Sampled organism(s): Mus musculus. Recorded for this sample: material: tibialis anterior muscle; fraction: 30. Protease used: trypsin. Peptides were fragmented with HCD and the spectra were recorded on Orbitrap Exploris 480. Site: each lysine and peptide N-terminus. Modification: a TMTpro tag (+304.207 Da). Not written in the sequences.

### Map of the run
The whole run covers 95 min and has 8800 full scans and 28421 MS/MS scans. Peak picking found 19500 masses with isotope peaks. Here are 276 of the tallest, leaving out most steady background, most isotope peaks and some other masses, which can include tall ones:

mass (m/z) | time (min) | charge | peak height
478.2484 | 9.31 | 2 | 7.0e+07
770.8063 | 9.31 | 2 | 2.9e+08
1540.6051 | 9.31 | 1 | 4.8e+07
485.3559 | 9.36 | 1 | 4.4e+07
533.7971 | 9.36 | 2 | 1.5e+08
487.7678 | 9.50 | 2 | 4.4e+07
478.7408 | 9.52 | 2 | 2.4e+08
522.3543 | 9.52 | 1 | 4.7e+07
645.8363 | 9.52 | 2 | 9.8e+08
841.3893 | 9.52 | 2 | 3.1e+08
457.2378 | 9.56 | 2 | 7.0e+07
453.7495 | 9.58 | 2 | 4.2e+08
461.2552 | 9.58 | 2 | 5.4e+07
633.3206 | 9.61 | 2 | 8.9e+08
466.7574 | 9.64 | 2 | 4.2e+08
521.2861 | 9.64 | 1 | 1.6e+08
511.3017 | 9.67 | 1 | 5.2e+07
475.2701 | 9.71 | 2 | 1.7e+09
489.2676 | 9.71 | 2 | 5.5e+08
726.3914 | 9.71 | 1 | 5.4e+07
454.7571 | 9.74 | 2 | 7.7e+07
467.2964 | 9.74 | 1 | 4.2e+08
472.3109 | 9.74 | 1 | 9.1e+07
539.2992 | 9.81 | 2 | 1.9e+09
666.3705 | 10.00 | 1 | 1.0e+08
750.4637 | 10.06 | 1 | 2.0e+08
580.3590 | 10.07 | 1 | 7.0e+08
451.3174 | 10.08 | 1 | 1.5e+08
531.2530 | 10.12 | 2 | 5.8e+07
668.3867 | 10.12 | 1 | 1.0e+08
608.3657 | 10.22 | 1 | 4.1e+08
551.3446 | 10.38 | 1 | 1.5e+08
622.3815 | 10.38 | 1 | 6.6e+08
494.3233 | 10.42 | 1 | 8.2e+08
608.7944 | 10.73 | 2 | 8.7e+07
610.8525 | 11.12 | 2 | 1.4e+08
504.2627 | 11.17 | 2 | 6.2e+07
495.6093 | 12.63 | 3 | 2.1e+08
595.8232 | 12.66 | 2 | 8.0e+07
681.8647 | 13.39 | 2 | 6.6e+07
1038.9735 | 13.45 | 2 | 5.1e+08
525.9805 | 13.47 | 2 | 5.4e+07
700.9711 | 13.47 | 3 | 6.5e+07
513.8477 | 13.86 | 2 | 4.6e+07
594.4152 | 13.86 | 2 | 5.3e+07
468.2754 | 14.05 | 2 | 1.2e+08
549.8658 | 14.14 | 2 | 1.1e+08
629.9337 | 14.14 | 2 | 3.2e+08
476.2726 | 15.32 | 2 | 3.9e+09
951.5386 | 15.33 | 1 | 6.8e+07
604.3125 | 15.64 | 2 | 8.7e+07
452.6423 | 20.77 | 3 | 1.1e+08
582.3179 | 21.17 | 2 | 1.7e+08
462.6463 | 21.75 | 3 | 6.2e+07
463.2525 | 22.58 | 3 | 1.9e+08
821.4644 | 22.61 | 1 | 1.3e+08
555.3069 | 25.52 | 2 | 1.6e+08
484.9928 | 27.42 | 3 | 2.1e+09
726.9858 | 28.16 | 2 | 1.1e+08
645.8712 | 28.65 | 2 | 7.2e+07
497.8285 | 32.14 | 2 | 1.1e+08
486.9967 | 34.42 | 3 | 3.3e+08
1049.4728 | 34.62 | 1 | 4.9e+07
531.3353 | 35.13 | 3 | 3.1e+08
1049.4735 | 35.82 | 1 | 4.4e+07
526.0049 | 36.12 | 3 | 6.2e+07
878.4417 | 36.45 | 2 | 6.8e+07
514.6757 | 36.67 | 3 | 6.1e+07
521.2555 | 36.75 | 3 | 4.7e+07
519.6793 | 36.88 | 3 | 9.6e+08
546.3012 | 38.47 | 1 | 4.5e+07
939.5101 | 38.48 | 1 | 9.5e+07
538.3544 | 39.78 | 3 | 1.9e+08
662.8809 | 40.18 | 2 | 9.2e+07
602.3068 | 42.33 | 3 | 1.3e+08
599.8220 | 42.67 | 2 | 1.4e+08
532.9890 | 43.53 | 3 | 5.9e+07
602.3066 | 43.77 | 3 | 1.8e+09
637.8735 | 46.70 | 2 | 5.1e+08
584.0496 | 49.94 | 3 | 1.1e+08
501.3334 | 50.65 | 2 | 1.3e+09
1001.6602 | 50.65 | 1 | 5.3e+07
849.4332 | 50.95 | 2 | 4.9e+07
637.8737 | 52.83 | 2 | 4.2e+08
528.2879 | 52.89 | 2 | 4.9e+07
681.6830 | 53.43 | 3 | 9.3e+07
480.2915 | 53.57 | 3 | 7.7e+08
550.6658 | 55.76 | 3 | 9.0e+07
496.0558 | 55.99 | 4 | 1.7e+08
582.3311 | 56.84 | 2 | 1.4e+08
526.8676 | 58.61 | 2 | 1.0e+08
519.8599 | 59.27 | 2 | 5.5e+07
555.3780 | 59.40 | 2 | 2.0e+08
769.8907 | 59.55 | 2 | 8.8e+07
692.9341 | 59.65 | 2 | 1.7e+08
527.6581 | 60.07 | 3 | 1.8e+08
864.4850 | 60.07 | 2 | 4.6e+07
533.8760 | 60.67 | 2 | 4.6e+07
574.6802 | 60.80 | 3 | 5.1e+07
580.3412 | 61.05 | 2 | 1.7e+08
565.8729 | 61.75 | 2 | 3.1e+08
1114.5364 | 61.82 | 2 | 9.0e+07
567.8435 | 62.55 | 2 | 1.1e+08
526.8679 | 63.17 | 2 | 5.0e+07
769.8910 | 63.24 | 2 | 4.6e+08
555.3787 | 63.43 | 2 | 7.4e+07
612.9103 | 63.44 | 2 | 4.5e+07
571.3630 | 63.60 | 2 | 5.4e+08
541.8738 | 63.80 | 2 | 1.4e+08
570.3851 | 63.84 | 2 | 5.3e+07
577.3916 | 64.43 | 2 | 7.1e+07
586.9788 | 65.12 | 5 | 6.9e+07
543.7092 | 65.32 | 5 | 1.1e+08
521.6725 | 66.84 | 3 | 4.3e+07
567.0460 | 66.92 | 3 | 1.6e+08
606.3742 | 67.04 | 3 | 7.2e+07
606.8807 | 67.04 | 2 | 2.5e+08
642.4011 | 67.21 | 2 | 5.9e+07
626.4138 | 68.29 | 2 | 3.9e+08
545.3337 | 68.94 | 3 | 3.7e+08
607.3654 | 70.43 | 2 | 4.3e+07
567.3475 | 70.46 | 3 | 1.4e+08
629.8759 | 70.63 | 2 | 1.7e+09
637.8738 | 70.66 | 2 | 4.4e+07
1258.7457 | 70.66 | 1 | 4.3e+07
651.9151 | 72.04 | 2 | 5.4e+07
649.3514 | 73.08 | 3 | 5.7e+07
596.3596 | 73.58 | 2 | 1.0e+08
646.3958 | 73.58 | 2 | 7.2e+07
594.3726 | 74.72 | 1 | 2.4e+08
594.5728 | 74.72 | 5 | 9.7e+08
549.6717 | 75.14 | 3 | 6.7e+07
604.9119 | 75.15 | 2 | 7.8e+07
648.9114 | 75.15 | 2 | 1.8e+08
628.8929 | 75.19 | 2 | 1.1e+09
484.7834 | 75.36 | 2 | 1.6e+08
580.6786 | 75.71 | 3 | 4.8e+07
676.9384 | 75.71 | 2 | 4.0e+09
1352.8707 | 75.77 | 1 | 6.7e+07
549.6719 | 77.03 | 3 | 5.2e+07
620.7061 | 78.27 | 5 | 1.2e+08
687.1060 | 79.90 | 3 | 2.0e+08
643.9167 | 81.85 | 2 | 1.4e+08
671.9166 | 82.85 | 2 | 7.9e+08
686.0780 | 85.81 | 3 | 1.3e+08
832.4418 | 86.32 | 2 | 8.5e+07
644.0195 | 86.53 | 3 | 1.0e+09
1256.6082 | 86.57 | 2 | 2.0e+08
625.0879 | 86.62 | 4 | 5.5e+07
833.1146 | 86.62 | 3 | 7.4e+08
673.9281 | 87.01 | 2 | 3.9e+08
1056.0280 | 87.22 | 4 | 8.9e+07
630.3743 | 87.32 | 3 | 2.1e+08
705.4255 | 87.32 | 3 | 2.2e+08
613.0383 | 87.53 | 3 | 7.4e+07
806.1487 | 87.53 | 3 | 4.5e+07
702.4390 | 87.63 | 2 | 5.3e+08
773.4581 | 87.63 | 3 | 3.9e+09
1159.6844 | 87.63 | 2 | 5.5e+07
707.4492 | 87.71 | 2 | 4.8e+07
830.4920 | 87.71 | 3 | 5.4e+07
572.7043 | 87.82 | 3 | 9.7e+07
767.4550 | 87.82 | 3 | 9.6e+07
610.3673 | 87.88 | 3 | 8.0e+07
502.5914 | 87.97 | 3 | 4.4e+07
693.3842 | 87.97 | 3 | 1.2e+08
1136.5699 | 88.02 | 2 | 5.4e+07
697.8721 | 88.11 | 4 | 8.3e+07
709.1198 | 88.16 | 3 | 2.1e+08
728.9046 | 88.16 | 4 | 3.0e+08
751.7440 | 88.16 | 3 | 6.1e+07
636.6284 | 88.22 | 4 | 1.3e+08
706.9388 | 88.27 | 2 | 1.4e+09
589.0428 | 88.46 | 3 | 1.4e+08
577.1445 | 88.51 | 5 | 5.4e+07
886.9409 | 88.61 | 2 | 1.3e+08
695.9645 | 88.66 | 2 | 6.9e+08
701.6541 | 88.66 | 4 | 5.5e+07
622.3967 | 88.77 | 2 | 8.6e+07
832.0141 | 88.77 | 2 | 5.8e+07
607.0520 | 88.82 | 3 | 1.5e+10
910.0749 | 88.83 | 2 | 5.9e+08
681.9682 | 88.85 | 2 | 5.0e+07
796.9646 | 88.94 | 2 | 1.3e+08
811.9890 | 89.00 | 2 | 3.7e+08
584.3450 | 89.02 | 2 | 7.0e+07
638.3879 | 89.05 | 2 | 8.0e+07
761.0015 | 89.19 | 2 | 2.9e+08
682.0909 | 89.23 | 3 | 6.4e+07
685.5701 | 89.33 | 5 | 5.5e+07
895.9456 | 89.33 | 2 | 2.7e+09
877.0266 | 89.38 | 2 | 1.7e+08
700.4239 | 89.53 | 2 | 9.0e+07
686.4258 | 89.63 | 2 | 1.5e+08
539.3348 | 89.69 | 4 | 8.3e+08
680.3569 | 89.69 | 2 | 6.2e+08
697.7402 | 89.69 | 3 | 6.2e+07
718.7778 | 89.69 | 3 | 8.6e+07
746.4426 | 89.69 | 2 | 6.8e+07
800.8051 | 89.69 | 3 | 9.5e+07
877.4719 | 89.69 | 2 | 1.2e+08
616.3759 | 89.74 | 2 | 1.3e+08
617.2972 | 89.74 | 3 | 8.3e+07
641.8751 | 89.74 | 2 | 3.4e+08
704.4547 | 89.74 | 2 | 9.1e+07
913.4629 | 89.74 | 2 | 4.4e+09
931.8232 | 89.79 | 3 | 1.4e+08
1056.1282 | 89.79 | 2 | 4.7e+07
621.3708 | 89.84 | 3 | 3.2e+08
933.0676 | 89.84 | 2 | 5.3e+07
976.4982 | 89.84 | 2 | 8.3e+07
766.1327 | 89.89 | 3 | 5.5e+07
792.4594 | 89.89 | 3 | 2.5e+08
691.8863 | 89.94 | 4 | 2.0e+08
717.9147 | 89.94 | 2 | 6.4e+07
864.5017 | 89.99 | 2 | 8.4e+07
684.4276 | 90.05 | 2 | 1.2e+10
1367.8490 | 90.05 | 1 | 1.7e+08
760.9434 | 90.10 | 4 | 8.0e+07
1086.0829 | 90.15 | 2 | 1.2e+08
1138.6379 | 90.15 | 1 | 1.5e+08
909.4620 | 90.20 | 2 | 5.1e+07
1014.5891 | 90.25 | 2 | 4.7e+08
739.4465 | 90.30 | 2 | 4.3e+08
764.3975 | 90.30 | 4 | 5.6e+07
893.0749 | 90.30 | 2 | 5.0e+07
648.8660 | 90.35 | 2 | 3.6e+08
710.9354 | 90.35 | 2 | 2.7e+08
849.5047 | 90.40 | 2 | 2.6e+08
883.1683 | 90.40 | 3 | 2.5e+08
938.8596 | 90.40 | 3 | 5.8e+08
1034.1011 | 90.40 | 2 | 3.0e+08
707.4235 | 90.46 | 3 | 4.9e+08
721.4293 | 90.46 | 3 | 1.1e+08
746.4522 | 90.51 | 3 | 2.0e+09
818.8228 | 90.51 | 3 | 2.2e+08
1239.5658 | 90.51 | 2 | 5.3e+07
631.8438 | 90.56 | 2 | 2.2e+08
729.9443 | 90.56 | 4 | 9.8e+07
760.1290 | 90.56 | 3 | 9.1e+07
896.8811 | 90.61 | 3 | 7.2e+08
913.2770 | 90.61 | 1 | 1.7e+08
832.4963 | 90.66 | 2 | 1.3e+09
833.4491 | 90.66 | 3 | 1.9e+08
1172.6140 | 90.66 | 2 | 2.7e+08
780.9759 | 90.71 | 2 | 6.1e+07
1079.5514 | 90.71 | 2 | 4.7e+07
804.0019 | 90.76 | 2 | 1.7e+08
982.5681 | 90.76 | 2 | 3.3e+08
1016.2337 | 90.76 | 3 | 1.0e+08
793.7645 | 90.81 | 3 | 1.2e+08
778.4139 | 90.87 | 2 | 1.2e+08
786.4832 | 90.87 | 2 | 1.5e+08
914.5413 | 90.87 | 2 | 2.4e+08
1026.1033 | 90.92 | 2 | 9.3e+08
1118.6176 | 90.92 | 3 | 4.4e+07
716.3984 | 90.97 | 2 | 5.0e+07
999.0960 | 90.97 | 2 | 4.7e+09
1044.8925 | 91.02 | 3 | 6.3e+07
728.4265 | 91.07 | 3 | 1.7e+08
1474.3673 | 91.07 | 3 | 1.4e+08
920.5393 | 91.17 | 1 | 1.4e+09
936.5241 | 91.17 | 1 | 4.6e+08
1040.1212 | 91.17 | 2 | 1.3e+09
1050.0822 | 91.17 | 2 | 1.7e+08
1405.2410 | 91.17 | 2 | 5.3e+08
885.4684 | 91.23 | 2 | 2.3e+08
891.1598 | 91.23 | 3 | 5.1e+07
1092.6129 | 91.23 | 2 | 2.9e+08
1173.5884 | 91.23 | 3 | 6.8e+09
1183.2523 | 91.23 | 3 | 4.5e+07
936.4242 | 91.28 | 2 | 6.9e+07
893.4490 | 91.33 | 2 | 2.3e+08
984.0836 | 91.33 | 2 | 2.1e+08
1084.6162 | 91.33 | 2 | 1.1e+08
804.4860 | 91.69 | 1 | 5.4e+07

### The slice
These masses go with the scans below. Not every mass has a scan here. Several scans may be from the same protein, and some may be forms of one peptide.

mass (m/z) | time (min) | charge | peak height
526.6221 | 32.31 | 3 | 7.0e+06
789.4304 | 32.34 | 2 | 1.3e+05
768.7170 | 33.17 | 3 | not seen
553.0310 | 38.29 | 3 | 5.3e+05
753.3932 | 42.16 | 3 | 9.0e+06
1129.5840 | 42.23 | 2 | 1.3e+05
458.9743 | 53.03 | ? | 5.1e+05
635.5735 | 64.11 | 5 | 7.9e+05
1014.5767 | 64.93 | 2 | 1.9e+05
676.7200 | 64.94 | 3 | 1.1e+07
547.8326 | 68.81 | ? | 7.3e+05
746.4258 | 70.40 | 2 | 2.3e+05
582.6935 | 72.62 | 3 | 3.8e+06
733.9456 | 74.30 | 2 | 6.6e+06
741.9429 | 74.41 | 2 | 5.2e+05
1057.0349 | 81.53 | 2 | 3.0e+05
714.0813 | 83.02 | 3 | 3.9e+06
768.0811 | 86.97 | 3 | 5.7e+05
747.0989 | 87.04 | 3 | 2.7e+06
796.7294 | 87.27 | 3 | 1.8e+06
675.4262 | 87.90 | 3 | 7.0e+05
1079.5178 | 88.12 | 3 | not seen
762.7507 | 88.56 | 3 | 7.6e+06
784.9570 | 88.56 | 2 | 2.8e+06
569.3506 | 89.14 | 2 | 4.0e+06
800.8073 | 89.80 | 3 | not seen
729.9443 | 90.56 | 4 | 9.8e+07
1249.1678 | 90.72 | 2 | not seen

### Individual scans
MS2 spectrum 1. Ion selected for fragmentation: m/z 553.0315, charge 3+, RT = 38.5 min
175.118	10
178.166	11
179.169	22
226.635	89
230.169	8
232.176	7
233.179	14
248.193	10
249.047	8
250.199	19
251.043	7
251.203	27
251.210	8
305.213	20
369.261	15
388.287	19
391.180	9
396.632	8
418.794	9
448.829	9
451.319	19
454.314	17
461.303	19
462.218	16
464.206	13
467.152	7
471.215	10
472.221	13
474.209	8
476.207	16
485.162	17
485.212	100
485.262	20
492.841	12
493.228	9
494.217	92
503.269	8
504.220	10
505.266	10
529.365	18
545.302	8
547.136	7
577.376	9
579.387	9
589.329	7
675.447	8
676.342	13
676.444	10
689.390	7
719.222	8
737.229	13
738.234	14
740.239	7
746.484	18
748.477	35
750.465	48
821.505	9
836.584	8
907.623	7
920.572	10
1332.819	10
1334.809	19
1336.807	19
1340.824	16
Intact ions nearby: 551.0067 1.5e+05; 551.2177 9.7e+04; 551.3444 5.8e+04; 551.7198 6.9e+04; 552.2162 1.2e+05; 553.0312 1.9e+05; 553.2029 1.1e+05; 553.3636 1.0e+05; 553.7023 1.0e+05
Top hit: KVALEGK
Confidence in the match: doubtful, 35%
Not ruled out: something else [leaning, 65%]
From: Vomeronasal 2, receptor 103 (Vmn2r103, E9PWW0), if the peptide is right
Identified fragments: 305.213 is cleaved tag; 369.261 is b1++; 418.794 is b2++; 451.319 is y1+; 454.314 is b3++; 750.465 is y4+; 821.505 is y5+; 836.584 is b2+; 907.623 is b3+; 920.572 is y6+

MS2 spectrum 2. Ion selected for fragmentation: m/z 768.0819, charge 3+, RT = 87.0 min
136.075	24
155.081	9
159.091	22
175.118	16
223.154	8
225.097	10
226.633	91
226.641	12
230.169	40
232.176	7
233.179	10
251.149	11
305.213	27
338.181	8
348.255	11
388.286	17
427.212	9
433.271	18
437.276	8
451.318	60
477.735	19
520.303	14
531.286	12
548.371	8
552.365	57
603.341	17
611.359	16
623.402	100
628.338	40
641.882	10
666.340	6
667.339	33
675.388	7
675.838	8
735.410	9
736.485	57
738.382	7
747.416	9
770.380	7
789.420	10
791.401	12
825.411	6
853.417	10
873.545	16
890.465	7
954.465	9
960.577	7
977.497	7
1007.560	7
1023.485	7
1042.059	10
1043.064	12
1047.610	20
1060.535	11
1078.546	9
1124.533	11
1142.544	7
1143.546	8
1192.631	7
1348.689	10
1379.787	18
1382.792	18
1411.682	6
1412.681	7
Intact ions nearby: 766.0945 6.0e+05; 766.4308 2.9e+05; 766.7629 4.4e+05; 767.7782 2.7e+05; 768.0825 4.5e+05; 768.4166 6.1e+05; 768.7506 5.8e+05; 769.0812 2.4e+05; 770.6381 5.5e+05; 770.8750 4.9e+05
Top hit: QSM(ox)WTSTISSHLATK
Confidence in the match: confident, 99%
From: Dihydropteridine reductase (Qdpr, Q8BVI4)
Identified fragments: 159.091 is Imm-W; 223.154 is internal HL-CO; 225.097 is internal SH; 251.149 is internal HL; 305.213 is cleaved tag; 338.181 is internal SHL; 433.271 is b1+; 437.276 is y5++; 451.318 is y1+; 520.303 is b2+; 552.365 is y2+; 603.341 is b3-CH4SO+; 623.402 is y3+; 667.339 is b3+; 736.485 is y4+; 789.420 is b4-CH4SO+; 853.417 is b4+; 873.545 is y5+; 890.465 is b5-CH4SO+; 954.465 is b5+; 960.577 is y6+; 977.497 is b6-CH4SO+; 1023.485 is b6-H2O+; 1047.610 is y7+; 1078.546 is b7-CH4SO+; 1124.533 is b7-H2O+; 1142.544 is b7+; 1143.546 is b7+ isotope; 1411.682 is b10-H2O+; 1412.681 is b10-H2O+ isotope

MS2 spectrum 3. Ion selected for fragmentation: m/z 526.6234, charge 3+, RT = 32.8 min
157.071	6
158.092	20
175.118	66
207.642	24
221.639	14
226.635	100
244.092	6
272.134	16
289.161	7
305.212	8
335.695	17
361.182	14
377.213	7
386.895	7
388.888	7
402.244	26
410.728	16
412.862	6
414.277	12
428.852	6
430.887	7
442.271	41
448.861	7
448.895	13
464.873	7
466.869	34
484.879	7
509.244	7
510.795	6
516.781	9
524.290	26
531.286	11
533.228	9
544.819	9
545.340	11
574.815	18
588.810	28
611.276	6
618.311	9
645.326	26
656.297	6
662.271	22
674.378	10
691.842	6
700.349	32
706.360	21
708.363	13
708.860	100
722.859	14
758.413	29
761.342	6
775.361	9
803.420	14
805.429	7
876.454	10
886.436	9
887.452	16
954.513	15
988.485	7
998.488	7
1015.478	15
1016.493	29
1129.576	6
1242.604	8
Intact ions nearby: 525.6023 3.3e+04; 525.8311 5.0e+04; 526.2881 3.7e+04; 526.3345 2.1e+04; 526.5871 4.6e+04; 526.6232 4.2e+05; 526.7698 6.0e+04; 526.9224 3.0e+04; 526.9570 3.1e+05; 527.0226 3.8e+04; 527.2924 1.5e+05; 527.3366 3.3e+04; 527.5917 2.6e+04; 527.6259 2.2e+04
Top hit: TREEINELNR
Confidence in the match: confident, 99%
From: Keratin, type II cuticular Hb1 (Krt81, Q9ERE2) (or a close relative), a common contaminant
Identified fragments: 158.092 is y1-NH3+; 175.118 is y1+; 272.134 is y2-NH3+; 289.161 is y2+; 305.212 is cleaved tag; 402.244 is y3+; 410.728 is b4++; 524.290 is b6++; 531.286 is y4+; 545.340 is b2-NH3+; 588.810 is b7++; 645.326 is y5+; 674.378 is b3-NH3+; 758.413 is y6+; 803.420 is b4-NH3+; 887.452 is y7+; 998.488 is y8-H2O+; 1016.493 is y8+

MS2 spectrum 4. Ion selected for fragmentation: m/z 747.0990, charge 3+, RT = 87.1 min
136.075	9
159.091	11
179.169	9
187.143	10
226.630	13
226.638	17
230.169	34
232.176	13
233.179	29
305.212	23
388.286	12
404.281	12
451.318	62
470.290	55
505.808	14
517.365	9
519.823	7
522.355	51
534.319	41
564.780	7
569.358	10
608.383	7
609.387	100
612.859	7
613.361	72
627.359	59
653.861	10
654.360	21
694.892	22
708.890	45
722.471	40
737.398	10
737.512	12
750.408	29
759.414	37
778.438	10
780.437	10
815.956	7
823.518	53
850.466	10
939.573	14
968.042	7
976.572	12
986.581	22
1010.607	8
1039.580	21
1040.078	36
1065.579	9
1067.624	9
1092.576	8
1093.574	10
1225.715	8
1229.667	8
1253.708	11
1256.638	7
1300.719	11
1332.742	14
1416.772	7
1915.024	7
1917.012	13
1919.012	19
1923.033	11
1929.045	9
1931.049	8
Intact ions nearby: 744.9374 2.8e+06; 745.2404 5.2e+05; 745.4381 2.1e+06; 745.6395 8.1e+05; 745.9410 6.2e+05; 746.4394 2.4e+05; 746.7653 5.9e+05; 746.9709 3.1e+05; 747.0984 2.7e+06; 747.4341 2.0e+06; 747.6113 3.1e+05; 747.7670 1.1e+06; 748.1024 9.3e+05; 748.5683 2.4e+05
Top hit: KSDAGWYTLSAK
Confidence in the match: confident, 99%
From: Myopalladin (Mypn, Q5DTJ9)
Identified fragments: 136.075 is Imm-Y; 159.091 is Imm-W; 305.212 is cleaved tag; 451.318 is y1+; 470.290 is b3++; 505.808 is b4++; 522.355 is y2+; 534.319 is b5++; 609.387 is y3+; 627.359 is b6++; 708.890 is b7++; 722.471 is y4+; 737.512 is b1+; 750.408 is b8-H2O++; 759.414 is b8++; 815.956 is b9++; 823.518 is y5+; 850.466 is b10-H2O++; 939.573 is b3+; 986.581 is y6+; 1010.607 is b4+; 1067.624 is b5+; 1225.715 is a6+; 1253.708 is b6+; 1300.719 is y9+; 1416.772 is b7+

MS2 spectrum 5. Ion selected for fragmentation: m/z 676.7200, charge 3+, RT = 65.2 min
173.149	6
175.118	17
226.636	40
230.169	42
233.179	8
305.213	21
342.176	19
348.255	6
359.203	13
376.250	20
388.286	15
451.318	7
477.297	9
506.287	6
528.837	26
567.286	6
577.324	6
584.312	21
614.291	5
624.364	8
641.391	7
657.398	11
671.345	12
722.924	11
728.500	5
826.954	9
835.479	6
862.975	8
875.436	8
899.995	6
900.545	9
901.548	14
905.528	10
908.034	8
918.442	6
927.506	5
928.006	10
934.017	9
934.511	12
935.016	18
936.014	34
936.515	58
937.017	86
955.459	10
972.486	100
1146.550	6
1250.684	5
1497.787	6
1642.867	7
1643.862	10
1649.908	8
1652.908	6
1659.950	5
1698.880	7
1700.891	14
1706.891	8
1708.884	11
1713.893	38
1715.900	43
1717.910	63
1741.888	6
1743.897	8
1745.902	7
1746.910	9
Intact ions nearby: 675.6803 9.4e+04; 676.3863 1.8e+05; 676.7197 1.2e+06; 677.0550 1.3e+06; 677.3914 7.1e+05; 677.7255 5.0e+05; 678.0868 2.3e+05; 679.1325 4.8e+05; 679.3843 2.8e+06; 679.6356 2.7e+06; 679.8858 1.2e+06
Top hit: ATFKPGFSPQPSR
Confidence in the match: confident, 99%
From: Protein phosphatase 1 regulatory subunit 3A (Ppp1r3a, Q99MR9)
Identified fragments: 175.118 is y1+; 305.213 is cleaved tag; 342.176 is y3-NH3+; 348.255 is a1+; 359.203 is y3+; 376.250 is b1+; 477.297 is b2+; 528.837 is b4++; 567.286 is y5-NH3+; 584.312 is y5+; 614.291 is internal PGFSPQ; 624.364 is b3+; 671.345 is y6+; 722.924 is b8++; 826.954 is y12++; 835.479 is b10++; 875.436 is y8+; 955.459 is y9-NH3+; 972.486 is y9+; 1652.908 is y12+

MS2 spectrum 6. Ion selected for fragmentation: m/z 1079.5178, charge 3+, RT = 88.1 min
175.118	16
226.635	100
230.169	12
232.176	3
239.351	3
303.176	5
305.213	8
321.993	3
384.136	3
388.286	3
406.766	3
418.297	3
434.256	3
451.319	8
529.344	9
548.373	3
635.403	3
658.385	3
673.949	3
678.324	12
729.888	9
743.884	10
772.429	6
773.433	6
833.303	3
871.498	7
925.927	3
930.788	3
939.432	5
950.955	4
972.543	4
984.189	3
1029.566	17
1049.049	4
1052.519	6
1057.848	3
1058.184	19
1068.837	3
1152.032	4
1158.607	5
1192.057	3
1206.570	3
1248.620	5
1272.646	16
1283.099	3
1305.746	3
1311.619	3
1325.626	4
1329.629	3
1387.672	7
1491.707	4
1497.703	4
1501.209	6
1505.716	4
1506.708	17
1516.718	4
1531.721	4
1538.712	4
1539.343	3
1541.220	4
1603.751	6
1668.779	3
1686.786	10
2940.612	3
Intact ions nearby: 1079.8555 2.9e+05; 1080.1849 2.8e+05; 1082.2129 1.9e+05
Top hit: EEDFNKDM(ox)SEDNEGTVNELLQR
Confidence in the match: confident, 99%
From: Dystrophin (Dmd, P11531)
Identified fragments: 175.118 is y1+; 303.176 is y2+; 305.213 is cleaved tag; 434.256 is b1+; 529.344 is y4+; 658.385 is y5+; 678.324 is b3+; 743.884 is b7++; 772.429 is y6+; 871.498 is y7+; 939.432 is b5+; 972.543 is y8+; 1029.566 is y9+; 1058.184 is p-CH4SO+++; 1158.607 is y10+; 1206.570 is y18++; 1272.646 is y11+; 1387.672 is y12+; 1516.718 is y13+; 1531.721 is b21++; 1603.751 is y14+; 1686.786 is y15-CH4SO+

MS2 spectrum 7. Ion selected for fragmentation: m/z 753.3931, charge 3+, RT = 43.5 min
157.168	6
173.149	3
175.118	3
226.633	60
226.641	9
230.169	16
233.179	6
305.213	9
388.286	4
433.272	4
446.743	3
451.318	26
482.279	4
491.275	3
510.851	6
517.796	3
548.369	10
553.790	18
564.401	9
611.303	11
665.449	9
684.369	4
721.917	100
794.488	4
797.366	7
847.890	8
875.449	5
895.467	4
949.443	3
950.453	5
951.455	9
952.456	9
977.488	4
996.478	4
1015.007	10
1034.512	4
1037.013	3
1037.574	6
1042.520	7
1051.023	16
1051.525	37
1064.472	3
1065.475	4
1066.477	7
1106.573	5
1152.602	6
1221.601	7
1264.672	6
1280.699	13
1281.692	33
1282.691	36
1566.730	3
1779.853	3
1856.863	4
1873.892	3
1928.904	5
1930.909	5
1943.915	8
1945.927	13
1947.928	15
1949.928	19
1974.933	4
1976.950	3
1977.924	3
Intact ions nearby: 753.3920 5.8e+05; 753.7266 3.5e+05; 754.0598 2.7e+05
Top hit: GETSGRVDDNEETIK
Confidence in the match: confident, 99%
From: Adenylate kinase isoenzyme 1 (Ak1, Q9R0Y5)
Identified fragments: 305.213 is cleaved tag; 446.743 is b6++; 451.318 is y1+; 491.275 is b2+; 553.790 is b8++; 564.401 is y2+; 611.303 is b9++; 665.449 is y3+; 794.488 is y4+; 797.366 is b12++; 847.890 is b13++; 875.449 is b6-NH3+; 1037.574 is y6+; 1106.573 is b8+; 1152.602 is y7+; 1221.601 is b9+

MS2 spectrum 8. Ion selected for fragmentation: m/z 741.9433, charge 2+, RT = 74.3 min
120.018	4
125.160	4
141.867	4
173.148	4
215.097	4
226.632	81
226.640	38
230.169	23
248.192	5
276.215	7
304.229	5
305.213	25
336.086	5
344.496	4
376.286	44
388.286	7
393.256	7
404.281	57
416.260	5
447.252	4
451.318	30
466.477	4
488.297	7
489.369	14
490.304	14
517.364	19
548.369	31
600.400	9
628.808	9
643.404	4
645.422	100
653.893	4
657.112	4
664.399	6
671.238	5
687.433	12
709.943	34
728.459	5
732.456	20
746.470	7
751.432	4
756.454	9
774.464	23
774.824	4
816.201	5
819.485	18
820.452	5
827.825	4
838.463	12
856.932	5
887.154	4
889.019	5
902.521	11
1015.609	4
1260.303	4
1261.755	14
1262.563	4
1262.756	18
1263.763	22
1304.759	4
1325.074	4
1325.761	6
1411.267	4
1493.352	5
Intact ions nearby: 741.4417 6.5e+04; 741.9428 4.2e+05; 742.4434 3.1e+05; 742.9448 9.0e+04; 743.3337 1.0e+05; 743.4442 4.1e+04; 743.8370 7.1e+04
Top hit: VLM(ox)SSPPK
Confidence in the match: confident, 99%
From: Nascent polypeptide-associated complex subunit alpha, muscle-specific form (Naca, P70670)
Identified fragments: 305.213 is cleaved tag; 376.286 is a1+; 404.281 is b1+; 451.318 is y1+; 489.369 is a2+; 517.364 is b2+; 548.369 is y2+; 600.400 is b3-CH4SO+; 645.422 is y3+; 664.399 is b3+; 687.433 is b4-CH4SO+; 709.943 is p-CH4SO++; 732.456 is y4+; 751.432 is b4+; 774.464 is b5-CH4SO+; 819.485 is y5+; 820.452 is b5-H2O+; 838.463 is b5+; 902.521 is y6-CH4SO+; 1015.609 is y7-CH4SO+

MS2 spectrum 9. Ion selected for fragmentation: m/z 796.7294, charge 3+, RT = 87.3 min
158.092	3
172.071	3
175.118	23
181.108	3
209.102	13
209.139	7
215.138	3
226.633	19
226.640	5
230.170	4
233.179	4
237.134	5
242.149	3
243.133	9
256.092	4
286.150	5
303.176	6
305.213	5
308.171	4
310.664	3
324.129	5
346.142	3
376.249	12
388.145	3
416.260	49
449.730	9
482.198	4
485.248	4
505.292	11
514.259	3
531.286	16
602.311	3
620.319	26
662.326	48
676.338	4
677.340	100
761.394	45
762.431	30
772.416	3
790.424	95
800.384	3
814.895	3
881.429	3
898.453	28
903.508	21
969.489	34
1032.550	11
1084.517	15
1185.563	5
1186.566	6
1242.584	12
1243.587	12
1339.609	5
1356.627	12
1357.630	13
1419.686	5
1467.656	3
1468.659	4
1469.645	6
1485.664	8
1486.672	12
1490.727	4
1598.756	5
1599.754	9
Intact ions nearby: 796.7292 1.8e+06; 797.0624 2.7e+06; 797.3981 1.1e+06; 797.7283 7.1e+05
Top hit: AEDGILENGTDAHVMDLQR
Confidence in the match: confident, 99%
From: Isoform 2 of Leucine-rich repeat flightless-interacting protein 1 (Lrrfip1, Q3UZ39-2) (or a close relative)
Identified fragments: 158.092 is y1-NH3+; 172.071 is internal NG; 175.118 is y1+; 181.108 is internal AH-CO; 209.102 is internal AH; 209.139 is internal HV-CO; 215.138 is internal LE-CO; 237.134 is internal HV; 242.149 is internal LQ; 243.133 is internal LE; 286.150 is y2-NH3+; 303.176 is y2+; 305.213 is cleaved tag; 308.171 is internal AHV; 324.129 is internal DAH; 346.142 is internal VMD; 376.249 is b1+; 388.145 is internal NGTD; 416.260 is y3+; 449.730 is y7++; 485.248 is y8++; 505.292 is b2+; 514.259 is y4-NH3+; 531.286 is y4+; 602.311 is b3-H2O+; 620.319 is b3+; 662.326 is y5+; 677.340 is b4+; 761.394 is y6+; 762.431 is a5+; 772.416 is b5-H2O+; 790.424 is b5+; 881.429 is y7-NH3+; 898.453 is y7+; 903.508 is b6+; 969.489 is y8+; 1032.550 is b7+; 1084.517 is y9+; 1185.563 is y10+; 1186.566 is y10+ isotope; 1242.584 is y11+; 1243.587 is y11+ isotope; 1339.609 is y12-NH3+; 1356.627 is y12+; 1357.630 is y12+ isotope; 1419.686 is b11+; 1467.656 is y13-H2O+; 1468.659 is y13-H2O+ isotope; 1485.664 is y13+; 1486.672 is y13+ isotope; 1490.727 is b12+; 1598.756 is y14+; 1599.754 is y14+ isotope

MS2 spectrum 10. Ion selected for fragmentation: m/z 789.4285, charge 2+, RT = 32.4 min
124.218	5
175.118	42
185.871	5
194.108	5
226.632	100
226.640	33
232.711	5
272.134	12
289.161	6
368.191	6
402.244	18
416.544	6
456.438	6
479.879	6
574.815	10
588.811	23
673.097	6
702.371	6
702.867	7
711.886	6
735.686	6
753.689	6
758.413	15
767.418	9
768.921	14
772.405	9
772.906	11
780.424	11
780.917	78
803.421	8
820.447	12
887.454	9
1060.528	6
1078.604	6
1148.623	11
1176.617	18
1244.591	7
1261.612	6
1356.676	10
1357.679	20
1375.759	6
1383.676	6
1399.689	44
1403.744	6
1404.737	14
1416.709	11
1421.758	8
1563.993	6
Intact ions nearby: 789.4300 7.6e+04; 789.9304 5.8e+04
Same neutral mass as scan 3, at another charge and at about the same time. The peaks in common include scan 3's b7++, y1+, y2+, y3+, y6+ and y7+.
Top hit: TREEINELNR
Confidence in the match: confident, 98%
From: Keratin, type II cuticular Hb1 (Krt81, Q9ERE2) (or a close relative), a common contaminant
Identified fragments: 175.118 is y1+; 272.134 is y2-NH3+; 289.161 is y2+; 402.244 is y3+; 588.811 is b7++; 702.371 is b9++; 702.867 is b9++ isotope; 758.413 is y6+; 780.424 is p-H2O++; 780.917 is p-NH3++; 803.421 is b4-NH3+; 820.447 is b4+; 887.454 is y7+; 1148.623 is a7+; 1176.617 is b7+; 1403.744 is b9+

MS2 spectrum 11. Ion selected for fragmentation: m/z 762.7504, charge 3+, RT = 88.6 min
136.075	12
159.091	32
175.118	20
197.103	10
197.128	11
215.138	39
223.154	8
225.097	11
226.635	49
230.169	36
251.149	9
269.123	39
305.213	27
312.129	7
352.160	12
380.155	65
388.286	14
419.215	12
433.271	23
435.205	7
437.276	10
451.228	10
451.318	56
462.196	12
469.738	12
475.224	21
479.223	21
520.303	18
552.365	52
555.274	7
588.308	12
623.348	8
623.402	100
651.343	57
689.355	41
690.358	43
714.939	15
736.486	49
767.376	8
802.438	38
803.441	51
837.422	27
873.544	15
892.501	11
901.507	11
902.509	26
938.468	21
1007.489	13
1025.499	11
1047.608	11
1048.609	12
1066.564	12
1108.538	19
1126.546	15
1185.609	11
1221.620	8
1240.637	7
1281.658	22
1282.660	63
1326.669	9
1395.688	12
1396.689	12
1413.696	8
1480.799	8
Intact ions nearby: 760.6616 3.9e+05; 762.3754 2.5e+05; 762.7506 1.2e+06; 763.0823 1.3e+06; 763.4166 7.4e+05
Against scan 2, this peptide measures about 15.99 Da lighter. Shared peaks include scan 2's b2+, y1+, y2+, y3+, y4+, y5+, y5++ and y7+. Shifted by that mass: that scan's b3+ to 651.343, b4+ to 837.422, b5+ to 938.468, b7+ to 1126.546.
Top hit: QSMWTSTISSHLATK
Confidence in the match: confident, 99%
From: Dihydropteridine reductase (Qdpr, Q8BVI4)
Identified fragments: 159.091 is Imm-W; 197.103 is internal SH-CO; 197.128 is internal TI-H2O; 215.138 is internal TI; 223.154 is internal HL-CO; 225.097 is internal SH; 251.149 is internal HL; 305.213 is cleaved tag; 312.129 is internal SSH; 433.271 is b1+; 437.276 is y5++; 451.318 is y1+; 520.303 is b2+; 552.365 is y2+; 623.348 is a3+; 623.402 is y3+; 651.343 is b3+; 736.486 is y4+; 837.422 is b4+; 873.544 is y5+; 938.468 is b5+; 1007.489 is b6-H2O+; 1025.499 is b6+; 1047.608 is y7+; 1048.609 is y7+ isotope; 1108.538 is b7-H2O+; 1126.546 is b7+; 1221.620 is b8-H2O+; 1326.669 is b9+; 1395.688 is b10-H2O+; 1396.689 is b10-H2O+ isotope; 1413.696 is b10+

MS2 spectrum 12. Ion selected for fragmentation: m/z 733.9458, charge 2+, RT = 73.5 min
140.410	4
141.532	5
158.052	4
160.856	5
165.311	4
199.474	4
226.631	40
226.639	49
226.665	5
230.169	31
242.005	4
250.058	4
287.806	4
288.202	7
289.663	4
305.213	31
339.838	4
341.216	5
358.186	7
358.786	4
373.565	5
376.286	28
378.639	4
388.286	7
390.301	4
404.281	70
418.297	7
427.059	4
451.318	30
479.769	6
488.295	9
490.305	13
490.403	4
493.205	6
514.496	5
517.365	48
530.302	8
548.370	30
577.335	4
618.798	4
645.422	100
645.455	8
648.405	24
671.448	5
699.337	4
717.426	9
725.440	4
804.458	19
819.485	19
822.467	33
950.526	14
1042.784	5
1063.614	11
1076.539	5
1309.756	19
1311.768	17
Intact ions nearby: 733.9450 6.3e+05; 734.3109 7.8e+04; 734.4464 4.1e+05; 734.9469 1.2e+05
Compared with scan 8, the neutral mass is about 16.00 Da lighter. The peaks in common include that scan's b1+, b2+, y1+, y2+, y3+ and y5+. Moved by the same mass: that scan's b3+ to 648.405, b5+ to 822.467.
Top hit: VLMSSPPK
Confidence in the match: confident, 99%
From: Nascent polypeptide-associated complex subunit alpha, muscle-specific form (Naca, P70670)
Identified fragments: 305.213 is cleaved tag; 376.286 is a1+; 404.281 is b1+; 451.318 is y1+; 517.365 is b2+; 548.370 is y2+; 645.422 is y3+; 648.405 is b3+; 717.426 is b4-H2O+; 804.458 is b5-H2O+; 819.485 is y5+; 822.467 is b5+; 950.526 is y6+; 1063.614 is y7+

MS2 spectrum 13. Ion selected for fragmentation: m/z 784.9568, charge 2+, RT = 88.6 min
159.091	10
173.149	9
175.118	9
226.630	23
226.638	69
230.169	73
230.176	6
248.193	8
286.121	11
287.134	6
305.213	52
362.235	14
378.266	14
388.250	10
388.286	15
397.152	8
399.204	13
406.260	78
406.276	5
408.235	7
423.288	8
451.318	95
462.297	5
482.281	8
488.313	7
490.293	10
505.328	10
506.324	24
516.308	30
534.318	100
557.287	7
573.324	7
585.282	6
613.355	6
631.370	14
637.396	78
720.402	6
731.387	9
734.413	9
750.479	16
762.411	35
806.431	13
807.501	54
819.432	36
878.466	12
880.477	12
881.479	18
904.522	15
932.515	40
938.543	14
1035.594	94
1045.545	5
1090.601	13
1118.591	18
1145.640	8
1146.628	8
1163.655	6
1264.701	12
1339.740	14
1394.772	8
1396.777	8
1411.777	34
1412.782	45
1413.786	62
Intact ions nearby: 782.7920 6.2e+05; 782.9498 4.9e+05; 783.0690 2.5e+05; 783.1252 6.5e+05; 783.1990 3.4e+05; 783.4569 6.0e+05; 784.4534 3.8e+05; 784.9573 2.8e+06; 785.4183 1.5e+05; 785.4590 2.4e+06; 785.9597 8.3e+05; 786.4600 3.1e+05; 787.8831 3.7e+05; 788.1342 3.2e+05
Top hit: TQPMGLWK
Confidence in the match: confident, 99%
From: Alpha-methylacyl-CoA racemase (Amacr, O09174)
Identified fragments: 159.091 is Imm-W; 286.121 is internal PMG; 305.213 is cleaved tag; 378.266 is a1+; 399.204 is internal PMGL; 406.260 is b1+; 451.318 is y1+; 506.324 is a2+; 516.308 is b2-H2O+; 534.318 is b2+; 585.282 is internal PMGLW; 613.355 is b3-H2O+; 631.370 is b3+; 637.396 is y2+; 734.413 is a4+; 750.479 is y3+; 762.411 is b4+; 807.501 is y4+; 819.432 is b5+; 904.522 is a6+; 932.515 is b6+; 938.543 is y5+; 1035.594 is y6+; 1090.601 is a7+; 1118.591 is b7+; 1146.628 is y7-NH3+; 1163.655 is y7+

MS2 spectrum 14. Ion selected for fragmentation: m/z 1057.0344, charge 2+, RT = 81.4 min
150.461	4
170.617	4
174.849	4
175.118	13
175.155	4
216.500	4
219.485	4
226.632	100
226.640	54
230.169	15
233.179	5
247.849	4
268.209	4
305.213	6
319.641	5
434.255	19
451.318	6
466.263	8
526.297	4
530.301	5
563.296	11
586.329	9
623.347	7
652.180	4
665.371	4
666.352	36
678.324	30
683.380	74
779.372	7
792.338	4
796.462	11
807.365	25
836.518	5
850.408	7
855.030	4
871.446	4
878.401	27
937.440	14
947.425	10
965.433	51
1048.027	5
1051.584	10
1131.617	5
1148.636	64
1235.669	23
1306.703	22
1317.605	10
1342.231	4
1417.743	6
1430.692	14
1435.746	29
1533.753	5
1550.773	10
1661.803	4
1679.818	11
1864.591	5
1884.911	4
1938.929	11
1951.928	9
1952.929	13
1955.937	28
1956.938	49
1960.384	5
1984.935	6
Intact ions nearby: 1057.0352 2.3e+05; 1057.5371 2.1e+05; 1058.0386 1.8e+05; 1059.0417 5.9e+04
Top hit: EEDEASPPSALPPGLGSR
Confidence in the match: confident, 99%
From: MyBP-C slow (Mybpc1, G0YZM8)
Identified fragments: 175.118 is y1+; 305.213 is cleaved tag; 434.255 is b1+; 466.263 is internal PPSAL; 526.297 is y11++; 563.296 is b2+; 586.329 is y6+; 665.371 is y7-H2O+; 666.352 is y7-NH3+; 678.324 is b3+; 683.380 is y7+; 779.372 is a4+; 796.462 is y8+; 807.365 is b4+; 850.408 is a5+; 878.401 is b5+; 937.440 is a6+; 947.425 is b6-H2O+; 965.433 is b6+; 1048.027 is p-H2O++; 1051.584 is y11+; 1131.617 is y12-NH3+; 1148.636 is y12+; 1235.669 is y13+; 1306.703 is y14+; 1317.605 is b10+; 1417.743 is y15-H2O+; 1430.692 is b11+; 1435.746 is y15+; 1533.753 is y16-NH3+; 1550.773 is y16+; 1661.803 is y17-H2O+; 1679.818 is y17+

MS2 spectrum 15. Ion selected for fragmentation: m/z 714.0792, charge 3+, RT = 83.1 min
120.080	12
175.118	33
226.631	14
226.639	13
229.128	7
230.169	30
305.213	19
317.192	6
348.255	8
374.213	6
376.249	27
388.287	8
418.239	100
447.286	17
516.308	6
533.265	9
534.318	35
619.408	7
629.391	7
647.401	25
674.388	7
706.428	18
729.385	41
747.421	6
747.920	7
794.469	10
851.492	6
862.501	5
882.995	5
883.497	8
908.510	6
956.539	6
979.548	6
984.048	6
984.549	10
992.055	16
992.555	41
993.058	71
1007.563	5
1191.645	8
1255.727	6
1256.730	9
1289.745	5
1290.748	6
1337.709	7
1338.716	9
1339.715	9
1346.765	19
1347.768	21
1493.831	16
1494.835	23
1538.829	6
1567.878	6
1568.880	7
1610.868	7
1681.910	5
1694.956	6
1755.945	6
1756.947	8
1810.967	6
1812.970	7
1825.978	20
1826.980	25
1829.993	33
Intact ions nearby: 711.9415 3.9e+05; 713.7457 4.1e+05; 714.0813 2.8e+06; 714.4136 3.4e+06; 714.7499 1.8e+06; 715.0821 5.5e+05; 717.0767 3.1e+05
Top hit: AASIFGGAKPVDTAAR
Confidence in the match: confident, 99%
From: Eukaryotic translation initiation factor 4B (Eif4b, Q8BGD9)
Identified fragments: 120.080 is Imm-F; 175.118 is y1+; 229.128 is y2-NH3+; 305.213 is cleaved tag; 317.192 is y3+; 348.255 is a1+; 376.249 is b1+; 418.239 is y4+; 447.286 is b2+; 516.308 is b3-H2O+; 533.265 is y5+; 534.318 is b3+; 619.408 is a4+; 629.391 is b4-H2O+; 647.401 is b4+; 706.428 is b9++; 729.385 is y7+; 747.421 is y12++; 747.920 is y12++ isotope; 794.469 is b5+; 851.492 is b6+; 882.995 is y15++; 883.497 is y15++ isotope; 908.510 is b7+; 979.548 is b8+; 1289.745 is y10+; 1290.748 is y10+ isotope; 1346.765 is y11+; 1347.768 is y11+ isotope; 1493.831 is y12+; 1494.835 is y12+ isotope

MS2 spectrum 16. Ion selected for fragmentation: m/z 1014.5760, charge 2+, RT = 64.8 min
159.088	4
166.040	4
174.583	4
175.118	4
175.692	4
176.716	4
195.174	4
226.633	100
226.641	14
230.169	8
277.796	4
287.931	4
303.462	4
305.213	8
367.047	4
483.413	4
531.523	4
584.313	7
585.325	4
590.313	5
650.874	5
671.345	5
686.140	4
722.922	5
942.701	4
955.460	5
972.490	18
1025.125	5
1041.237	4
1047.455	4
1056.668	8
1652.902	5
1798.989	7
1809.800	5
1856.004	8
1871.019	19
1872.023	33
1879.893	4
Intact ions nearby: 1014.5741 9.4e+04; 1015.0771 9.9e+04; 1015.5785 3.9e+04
Same neutral mass as scan 5, in a different charge state and at about the same time. The peaks in common include that scan's b8++, y1+, y5+, y6+, y9+ and y12+.
Top hit: ATFKPGFSPQPSR
Confidence in the match: fairly confident, 90%
From: Protein phosphatase 1 regulatory subunit 3A (Ppp1r3a, Q99MR9)
Identified fragments: 175.118 is y1+; 305.213 is cleaved tag; 584.313 is y5+; 671.345 is y6+; 722.922 is b8++; 955.460 is y9-NH3+; 972.490 is y9+; 1056.668 is b4+; 1652.902 is y12+

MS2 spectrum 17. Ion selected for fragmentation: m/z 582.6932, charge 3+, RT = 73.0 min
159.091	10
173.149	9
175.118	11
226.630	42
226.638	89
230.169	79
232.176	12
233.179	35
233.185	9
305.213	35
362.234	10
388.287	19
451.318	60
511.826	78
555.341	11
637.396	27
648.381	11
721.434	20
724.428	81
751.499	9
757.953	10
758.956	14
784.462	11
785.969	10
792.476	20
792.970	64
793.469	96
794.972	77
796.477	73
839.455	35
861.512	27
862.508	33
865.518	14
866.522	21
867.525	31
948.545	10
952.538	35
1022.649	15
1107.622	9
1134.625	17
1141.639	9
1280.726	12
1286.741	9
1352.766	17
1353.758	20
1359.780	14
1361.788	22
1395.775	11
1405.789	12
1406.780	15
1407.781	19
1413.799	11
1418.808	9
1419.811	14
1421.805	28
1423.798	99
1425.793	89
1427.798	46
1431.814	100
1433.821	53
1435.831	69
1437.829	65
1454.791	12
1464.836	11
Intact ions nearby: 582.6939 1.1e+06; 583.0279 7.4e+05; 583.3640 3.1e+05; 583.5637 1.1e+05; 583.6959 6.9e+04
Top hit: GKLDSWK
Confidence in the match: confident, 99%
From: Dystrophin (Dmd, P11531)
Identified fragments: 159.091 is Imm-W; 305.213 is cleaved tag; 362.234 is b1+; 451.318 is y1+; 511.826 is b4++; 555.341 is b5++; 637.396 is y2+; 648.381 is b6++; 724.428 is y3+; 839.455 is y4+; 952.538 is y5+; 1022.649 is b4+

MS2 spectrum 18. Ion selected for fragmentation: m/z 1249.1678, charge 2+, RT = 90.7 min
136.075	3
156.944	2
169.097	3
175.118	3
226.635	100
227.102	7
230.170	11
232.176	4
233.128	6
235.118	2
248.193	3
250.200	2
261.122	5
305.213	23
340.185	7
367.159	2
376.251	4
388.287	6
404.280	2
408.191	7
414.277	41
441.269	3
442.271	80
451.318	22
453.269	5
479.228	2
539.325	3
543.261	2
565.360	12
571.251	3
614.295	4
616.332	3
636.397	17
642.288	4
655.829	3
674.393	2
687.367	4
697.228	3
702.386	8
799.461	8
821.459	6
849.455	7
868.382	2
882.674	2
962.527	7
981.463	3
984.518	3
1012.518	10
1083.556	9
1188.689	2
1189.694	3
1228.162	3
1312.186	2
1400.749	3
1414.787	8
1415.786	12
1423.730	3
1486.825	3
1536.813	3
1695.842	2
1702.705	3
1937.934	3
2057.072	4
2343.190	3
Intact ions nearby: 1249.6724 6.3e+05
Top hit: HPYFYAPELLYYANK
Confidence in the match: confident, 99%
From: Albumin (ALB, P02769, Bos taurus), a common contaminant
Identified fragments: 136.075 is Imm-Y; 169.097 is internal AP; 227.102 is internal PE; 233.128 is internal PY-CO; 261.122 is internal PY; 305.213 is cleaved tag; 340.185 is internal PEL; 408.191 is internal PYF; 414.277 is a1+; 442.271 is b1+; 451.318 is y1+; 453.269 is internal PELL; 479.228 is internal FYAP; 539.325 is b2+; 565.360 is y2+; 571.251 is internal PYFY; 616.332 is internal PELLY; 636.397 is y3+; 642.288 is internal PYFYA; 674.393 is a3+; 702.386 is b3+; 799.461 is y4+; 821.459 is a4+; 849.455 is b4+; 962.527 is y5+; 984.518 is a5+; 1012.518 is b5+; 1083.556 is b6+; 1188.689 is y7+; 1189.694 is y7+ isotope; 1414.787 is y9+; 1415.786 is y9+ isotope

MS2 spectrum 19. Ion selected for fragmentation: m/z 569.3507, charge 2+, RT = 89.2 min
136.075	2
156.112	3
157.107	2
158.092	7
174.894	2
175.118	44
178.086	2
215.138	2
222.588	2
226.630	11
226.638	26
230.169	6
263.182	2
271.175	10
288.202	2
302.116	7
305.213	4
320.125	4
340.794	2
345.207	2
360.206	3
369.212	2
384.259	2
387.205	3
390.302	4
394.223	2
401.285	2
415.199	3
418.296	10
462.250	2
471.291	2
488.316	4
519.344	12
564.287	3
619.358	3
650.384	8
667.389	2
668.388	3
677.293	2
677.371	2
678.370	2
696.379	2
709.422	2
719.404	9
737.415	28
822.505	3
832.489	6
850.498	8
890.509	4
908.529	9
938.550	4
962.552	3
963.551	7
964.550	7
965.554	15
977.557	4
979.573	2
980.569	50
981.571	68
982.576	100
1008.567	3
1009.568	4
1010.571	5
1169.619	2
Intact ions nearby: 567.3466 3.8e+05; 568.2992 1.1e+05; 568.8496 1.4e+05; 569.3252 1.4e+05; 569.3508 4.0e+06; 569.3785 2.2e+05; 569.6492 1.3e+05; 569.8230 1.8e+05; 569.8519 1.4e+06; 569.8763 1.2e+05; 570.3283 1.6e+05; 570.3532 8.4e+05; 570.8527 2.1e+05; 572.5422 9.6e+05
Top hit: LTMSILR
Confidence in the match: confident, 99%
From: E3 ubiquitin-protein ligase RNF123 (Rnf123, Q5XPI3)
Identified fragments: 157.107 is y1-H2O+; 158.092 is y1-NH3+; 175.118 is y1+; 271.175 is y2-NH3+; 288.202 is y2+; 302.116 is internal TMS-H2O; 305.213 is cleaved tag; 320.125 is internal TMS; 384.259 is y3-NH3+; 390.302 is a1+; 401.285 is y3+; 418.296 is b1+; 471.291 is y4-NH3+; 488.316 is y4+; 519.344 is b2+; 619.358 is y5+; 650.384 is b3+; 709.422 is a4+; 719.404 is b4-H2O+; 737.415 is b4+; 822.505 is a5+; 832.489 is b5-H2O+; 850.498 is b5+

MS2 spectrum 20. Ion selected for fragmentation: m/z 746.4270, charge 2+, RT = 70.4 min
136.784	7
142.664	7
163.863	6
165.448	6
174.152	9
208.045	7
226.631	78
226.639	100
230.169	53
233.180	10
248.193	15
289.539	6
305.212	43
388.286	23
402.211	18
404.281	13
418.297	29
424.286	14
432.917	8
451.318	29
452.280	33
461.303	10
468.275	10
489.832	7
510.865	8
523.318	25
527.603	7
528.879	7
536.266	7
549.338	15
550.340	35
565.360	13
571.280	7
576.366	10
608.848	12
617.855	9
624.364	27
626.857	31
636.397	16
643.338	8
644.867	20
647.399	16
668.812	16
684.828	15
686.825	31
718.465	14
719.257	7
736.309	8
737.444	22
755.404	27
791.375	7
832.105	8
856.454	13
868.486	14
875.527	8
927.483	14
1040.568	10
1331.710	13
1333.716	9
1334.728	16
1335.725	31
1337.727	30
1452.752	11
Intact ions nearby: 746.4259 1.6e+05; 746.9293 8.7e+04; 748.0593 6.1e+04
Top hit: FATMTANK
Confidence in the match: confident, 99%
From: E3 SUMO-protein ligase RanBP2 (Ranbp2, Q9ERU9)
Identified fragments: 305.212 is cleaved tag; 424.286 is a1+; 451.318 is y1+; 452.280 is b1+; 523.318 is b2+; 565.360 is y2+; 624.364 is b3+; 636.397 is y3+; 737.444 is y4+; 755.404 is b4+; 856.454 is b5+; 868.486 is y5+; 927.483 is b6+; 1040.568 is y7+

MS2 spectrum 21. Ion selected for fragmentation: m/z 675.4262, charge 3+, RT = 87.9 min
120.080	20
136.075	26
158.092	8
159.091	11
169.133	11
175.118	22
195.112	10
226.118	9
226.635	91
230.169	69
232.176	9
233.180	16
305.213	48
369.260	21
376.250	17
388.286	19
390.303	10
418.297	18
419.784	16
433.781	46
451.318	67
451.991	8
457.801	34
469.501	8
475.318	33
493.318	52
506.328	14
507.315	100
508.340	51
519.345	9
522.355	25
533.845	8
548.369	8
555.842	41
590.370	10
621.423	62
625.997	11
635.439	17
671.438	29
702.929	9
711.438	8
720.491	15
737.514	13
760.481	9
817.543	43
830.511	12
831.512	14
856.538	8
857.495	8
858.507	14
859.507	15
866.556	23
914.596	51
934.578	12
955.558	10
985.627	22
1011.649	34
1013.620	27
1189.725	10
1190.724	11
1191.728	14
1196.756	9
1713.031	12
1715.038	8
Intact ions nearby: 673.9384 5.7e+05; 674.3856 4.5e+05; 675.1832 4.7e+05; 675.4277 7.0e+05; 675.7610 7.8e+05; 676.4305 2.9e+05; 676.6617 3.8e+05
Top hit: KEFPPPVLGK
Confidence in the match: confident, 99%
From: Trans-1,2-dihydrobenzene-1,2-diol dehydrogenase (Dhdh, Q9DBB8)
Identified fragments: 120.080 is Imm-F; 195.112 is internal PP; 305.213 is cleaved tag; 369.260 is b1++; 433.781 is b2++; 451.318 is y1+; 457.801 is y6++; 506.328 is y7++; 507.315 is b3++; 508.340 is y2+; 555.842 is b4++; 621.423 is y3+; 720.491 is y4+; 737.514 is b1+; 817.543 is y5+; 866.556 is b2+; 914.596 is y6+; 985.627 is a3+; 1011.649 is y7+; 1013.620 is b3+; 1189.725 is b5-H2O+; 1190.724 is b5-H2O+ isotope; 1191.728 is b5-H2O+ 2nd isotope

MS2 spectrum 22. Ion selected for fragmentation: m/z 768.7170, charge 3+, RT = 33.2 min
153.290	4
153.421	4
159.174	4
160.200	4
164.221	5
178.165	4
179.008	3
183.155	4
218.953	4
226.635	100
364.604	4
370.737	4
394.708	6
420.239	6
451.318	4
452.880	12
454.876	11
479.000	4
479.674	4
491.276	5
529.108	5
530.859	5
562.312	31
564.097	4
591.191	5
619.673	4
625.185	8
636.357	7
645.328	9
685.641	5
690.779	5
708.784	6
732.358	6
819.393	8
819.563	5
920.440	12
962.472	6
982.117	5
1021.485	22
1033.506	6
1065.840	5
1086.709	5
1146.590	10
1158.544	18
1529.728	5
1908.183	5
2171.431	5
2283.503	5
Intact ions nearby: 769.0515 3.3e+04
Top hit: DAAPESSALHTTSSPTSQGR
Confidence in the match: confident, 99%
From: FH1/FH2 domain-containing protein 3 (Fhod3, Q76LL6)
Identified fragments: 420.239 is b1+; 491.276 is b2+; 562.312 is b3+; 645.328 is y6+; 732.358 is y7+; 819.393 is y8+; 920.440 is y9+; 962.472 is b7+; 1021.485 is y10+; 1033.506 is b8+; 1146.590 is b9+; 1158.544 is y11+

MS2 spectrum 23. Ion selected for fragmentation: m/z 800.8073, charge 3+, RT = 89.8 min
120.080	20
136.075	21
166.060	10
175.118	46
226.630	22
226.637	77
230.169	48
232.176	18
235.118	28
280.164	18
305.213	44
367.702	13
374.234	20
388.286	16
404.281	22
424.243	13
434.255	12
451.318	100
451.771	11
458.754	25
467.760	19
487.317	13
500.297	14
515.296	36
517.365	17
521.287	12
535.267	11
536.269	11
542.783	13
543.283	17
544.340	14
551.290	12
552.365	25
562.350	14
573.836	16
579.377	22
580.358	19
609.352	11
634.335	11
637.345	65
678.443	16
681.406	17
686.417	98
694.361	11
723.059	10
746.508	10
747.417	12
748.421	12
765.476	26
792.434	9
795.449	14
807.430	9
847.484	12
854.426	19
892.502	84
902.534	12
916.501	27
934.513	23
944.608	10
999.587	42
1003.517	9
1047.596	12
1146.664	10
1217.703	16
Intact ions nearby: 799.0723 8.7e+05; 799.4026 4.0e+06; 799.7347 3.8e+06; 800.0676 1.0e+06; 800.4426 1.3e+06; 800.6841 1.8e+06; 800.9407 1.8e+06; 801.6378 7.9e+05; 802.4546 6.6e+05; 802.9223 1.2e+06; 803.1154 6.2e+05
Top hit: SSSAPLSLVALAPHSVQK
Confidence in the match: confident, 99%
From: Nascent polypeptide-associated complex subunit alpha, muscle-specific form (Naca, P70670)
Identified fragments: 305.213 is cleaved tag; 374.234 is y4-H2O++; 451.318 is y1+; 451.771 is y5++; 500.297 is y6++; 562.350 is y2-NH3+; 579.377 is y2+; 609.352 is a4+; 637.345 is b4+; 678.443 is y3+; 765.476 is y4+; 847.484 is b6+; 902.534 is y5+; 916.501 is b7-H2O+; 934.513 is b7+; 999.587 is y6+; 1047.596 is b8+; 1146.664 is b9+; 1217.703 is b10+

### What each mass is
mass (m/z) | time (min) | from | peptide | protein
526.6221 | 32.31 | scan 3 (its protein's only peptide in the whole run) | TREEINELNR | Krt81 (or a close relative), a contaminant (rests on one peptide)
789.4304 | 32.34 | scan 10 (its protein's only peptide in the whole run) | TREEINELNR | Krt81 (or a close relative), a contaminant (rests on one peptide)
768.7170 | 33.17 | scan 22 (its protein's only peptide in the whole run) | DAAPESSALHTTSSPTSQGR | Fhod3 (rests on one peptide)
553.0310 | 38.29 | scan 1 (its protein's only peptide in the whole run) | KVALEGK (only a guess) | Vmn2r103, if the peptide is right (rests on one peptide)
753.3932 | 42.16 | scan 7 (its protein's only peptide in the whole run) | GETSGRVDDNEETIK | Ak1 (rests on one peptide)
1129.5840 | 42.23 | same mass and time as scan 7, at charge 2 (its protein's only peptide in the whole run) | GETSGRVDDNEETIK | Ak1 (rests on one peptide)
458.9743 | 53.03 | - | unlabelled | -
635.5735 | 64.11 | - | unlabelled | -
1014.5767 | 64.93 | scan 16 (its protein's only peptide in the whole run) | ATFKPGFSPQPSR | Ppp1r3a (rests on one peptide)
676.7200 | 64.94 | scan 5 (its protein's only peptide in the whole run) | ATFKPGFSPQPSR | Ppp1r3a (rests on one peptide)
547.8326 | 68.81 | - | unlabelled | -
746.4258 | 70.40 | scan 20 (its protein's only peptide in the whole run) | FATMTANK | Ranbp2 (rests on one peptide)
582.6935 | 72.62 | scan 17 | GKLDSWK | Dmd
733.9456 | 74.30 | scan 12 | VLMSSPPK | Naca
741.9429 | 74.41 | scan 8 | VLM(ox)SSPPK | Naca
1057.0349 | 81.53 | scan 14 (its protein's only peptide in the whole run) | EEDEASPPSALPPGLGSR | Mybpc1 (rests on one peptide)
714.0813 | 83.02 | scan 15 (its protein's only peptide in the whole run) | AASIFGGAKPVDTAAR | Eif4b (rests on one peptide)
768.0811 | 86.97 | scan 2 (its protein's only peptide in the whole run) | QSM(ox)WTSTISSHLATK | Qdpr (rests on one peptide)
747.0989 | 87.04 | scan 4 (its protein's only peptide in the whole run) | KSDAGWYTLSAK | Mypn (rests on one peptide)
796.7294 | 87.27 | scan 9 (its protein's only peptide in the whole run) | AEDGILENGTDAHVMDLQR | Lrrfip1 (or a close relative) (rests on one peptide)
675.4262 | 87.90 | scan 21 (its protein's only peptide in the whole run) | KEFPPPVLGK | Dhdh (rests on one peptide)
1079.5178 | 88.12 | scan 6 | EEDFNKDM(ox)SEDNEGTVNELLQR | Dmd
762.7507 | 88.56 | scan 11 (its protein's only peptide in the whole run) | QSMWTSTISSHLATK | Qdpr (rests on one peptide)
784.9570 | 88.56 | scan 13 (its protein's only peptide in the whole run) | TQPMGLWK | Amacr (rests on one peptide)
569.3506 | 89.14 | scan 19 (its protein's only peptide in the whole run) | LTMSILR | Rnf123 (rests on one peptide)
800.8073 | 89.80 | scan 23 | SSSAPLSLVALAPHSVQK | Naca
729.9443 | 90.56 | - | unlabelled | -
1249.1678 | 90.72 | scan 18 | HPYFYAPELLYYANK | ALB of Bos taurus, a contaminant

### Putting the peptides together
- Scans 6 and 17: 2 peptides of Dystrophin (Dmd, P11531). These scans cover residues 1811-1832 and 2594-2600 of its 3678 residues.
- Scans 8, 12 and 23: 2 peptides of Nascent polypeptide-associated complex subunit alpha, muscle-specific form (Naca, P70670). These scans cover residues 128-145 and 1711-1718 of its 2187 residues.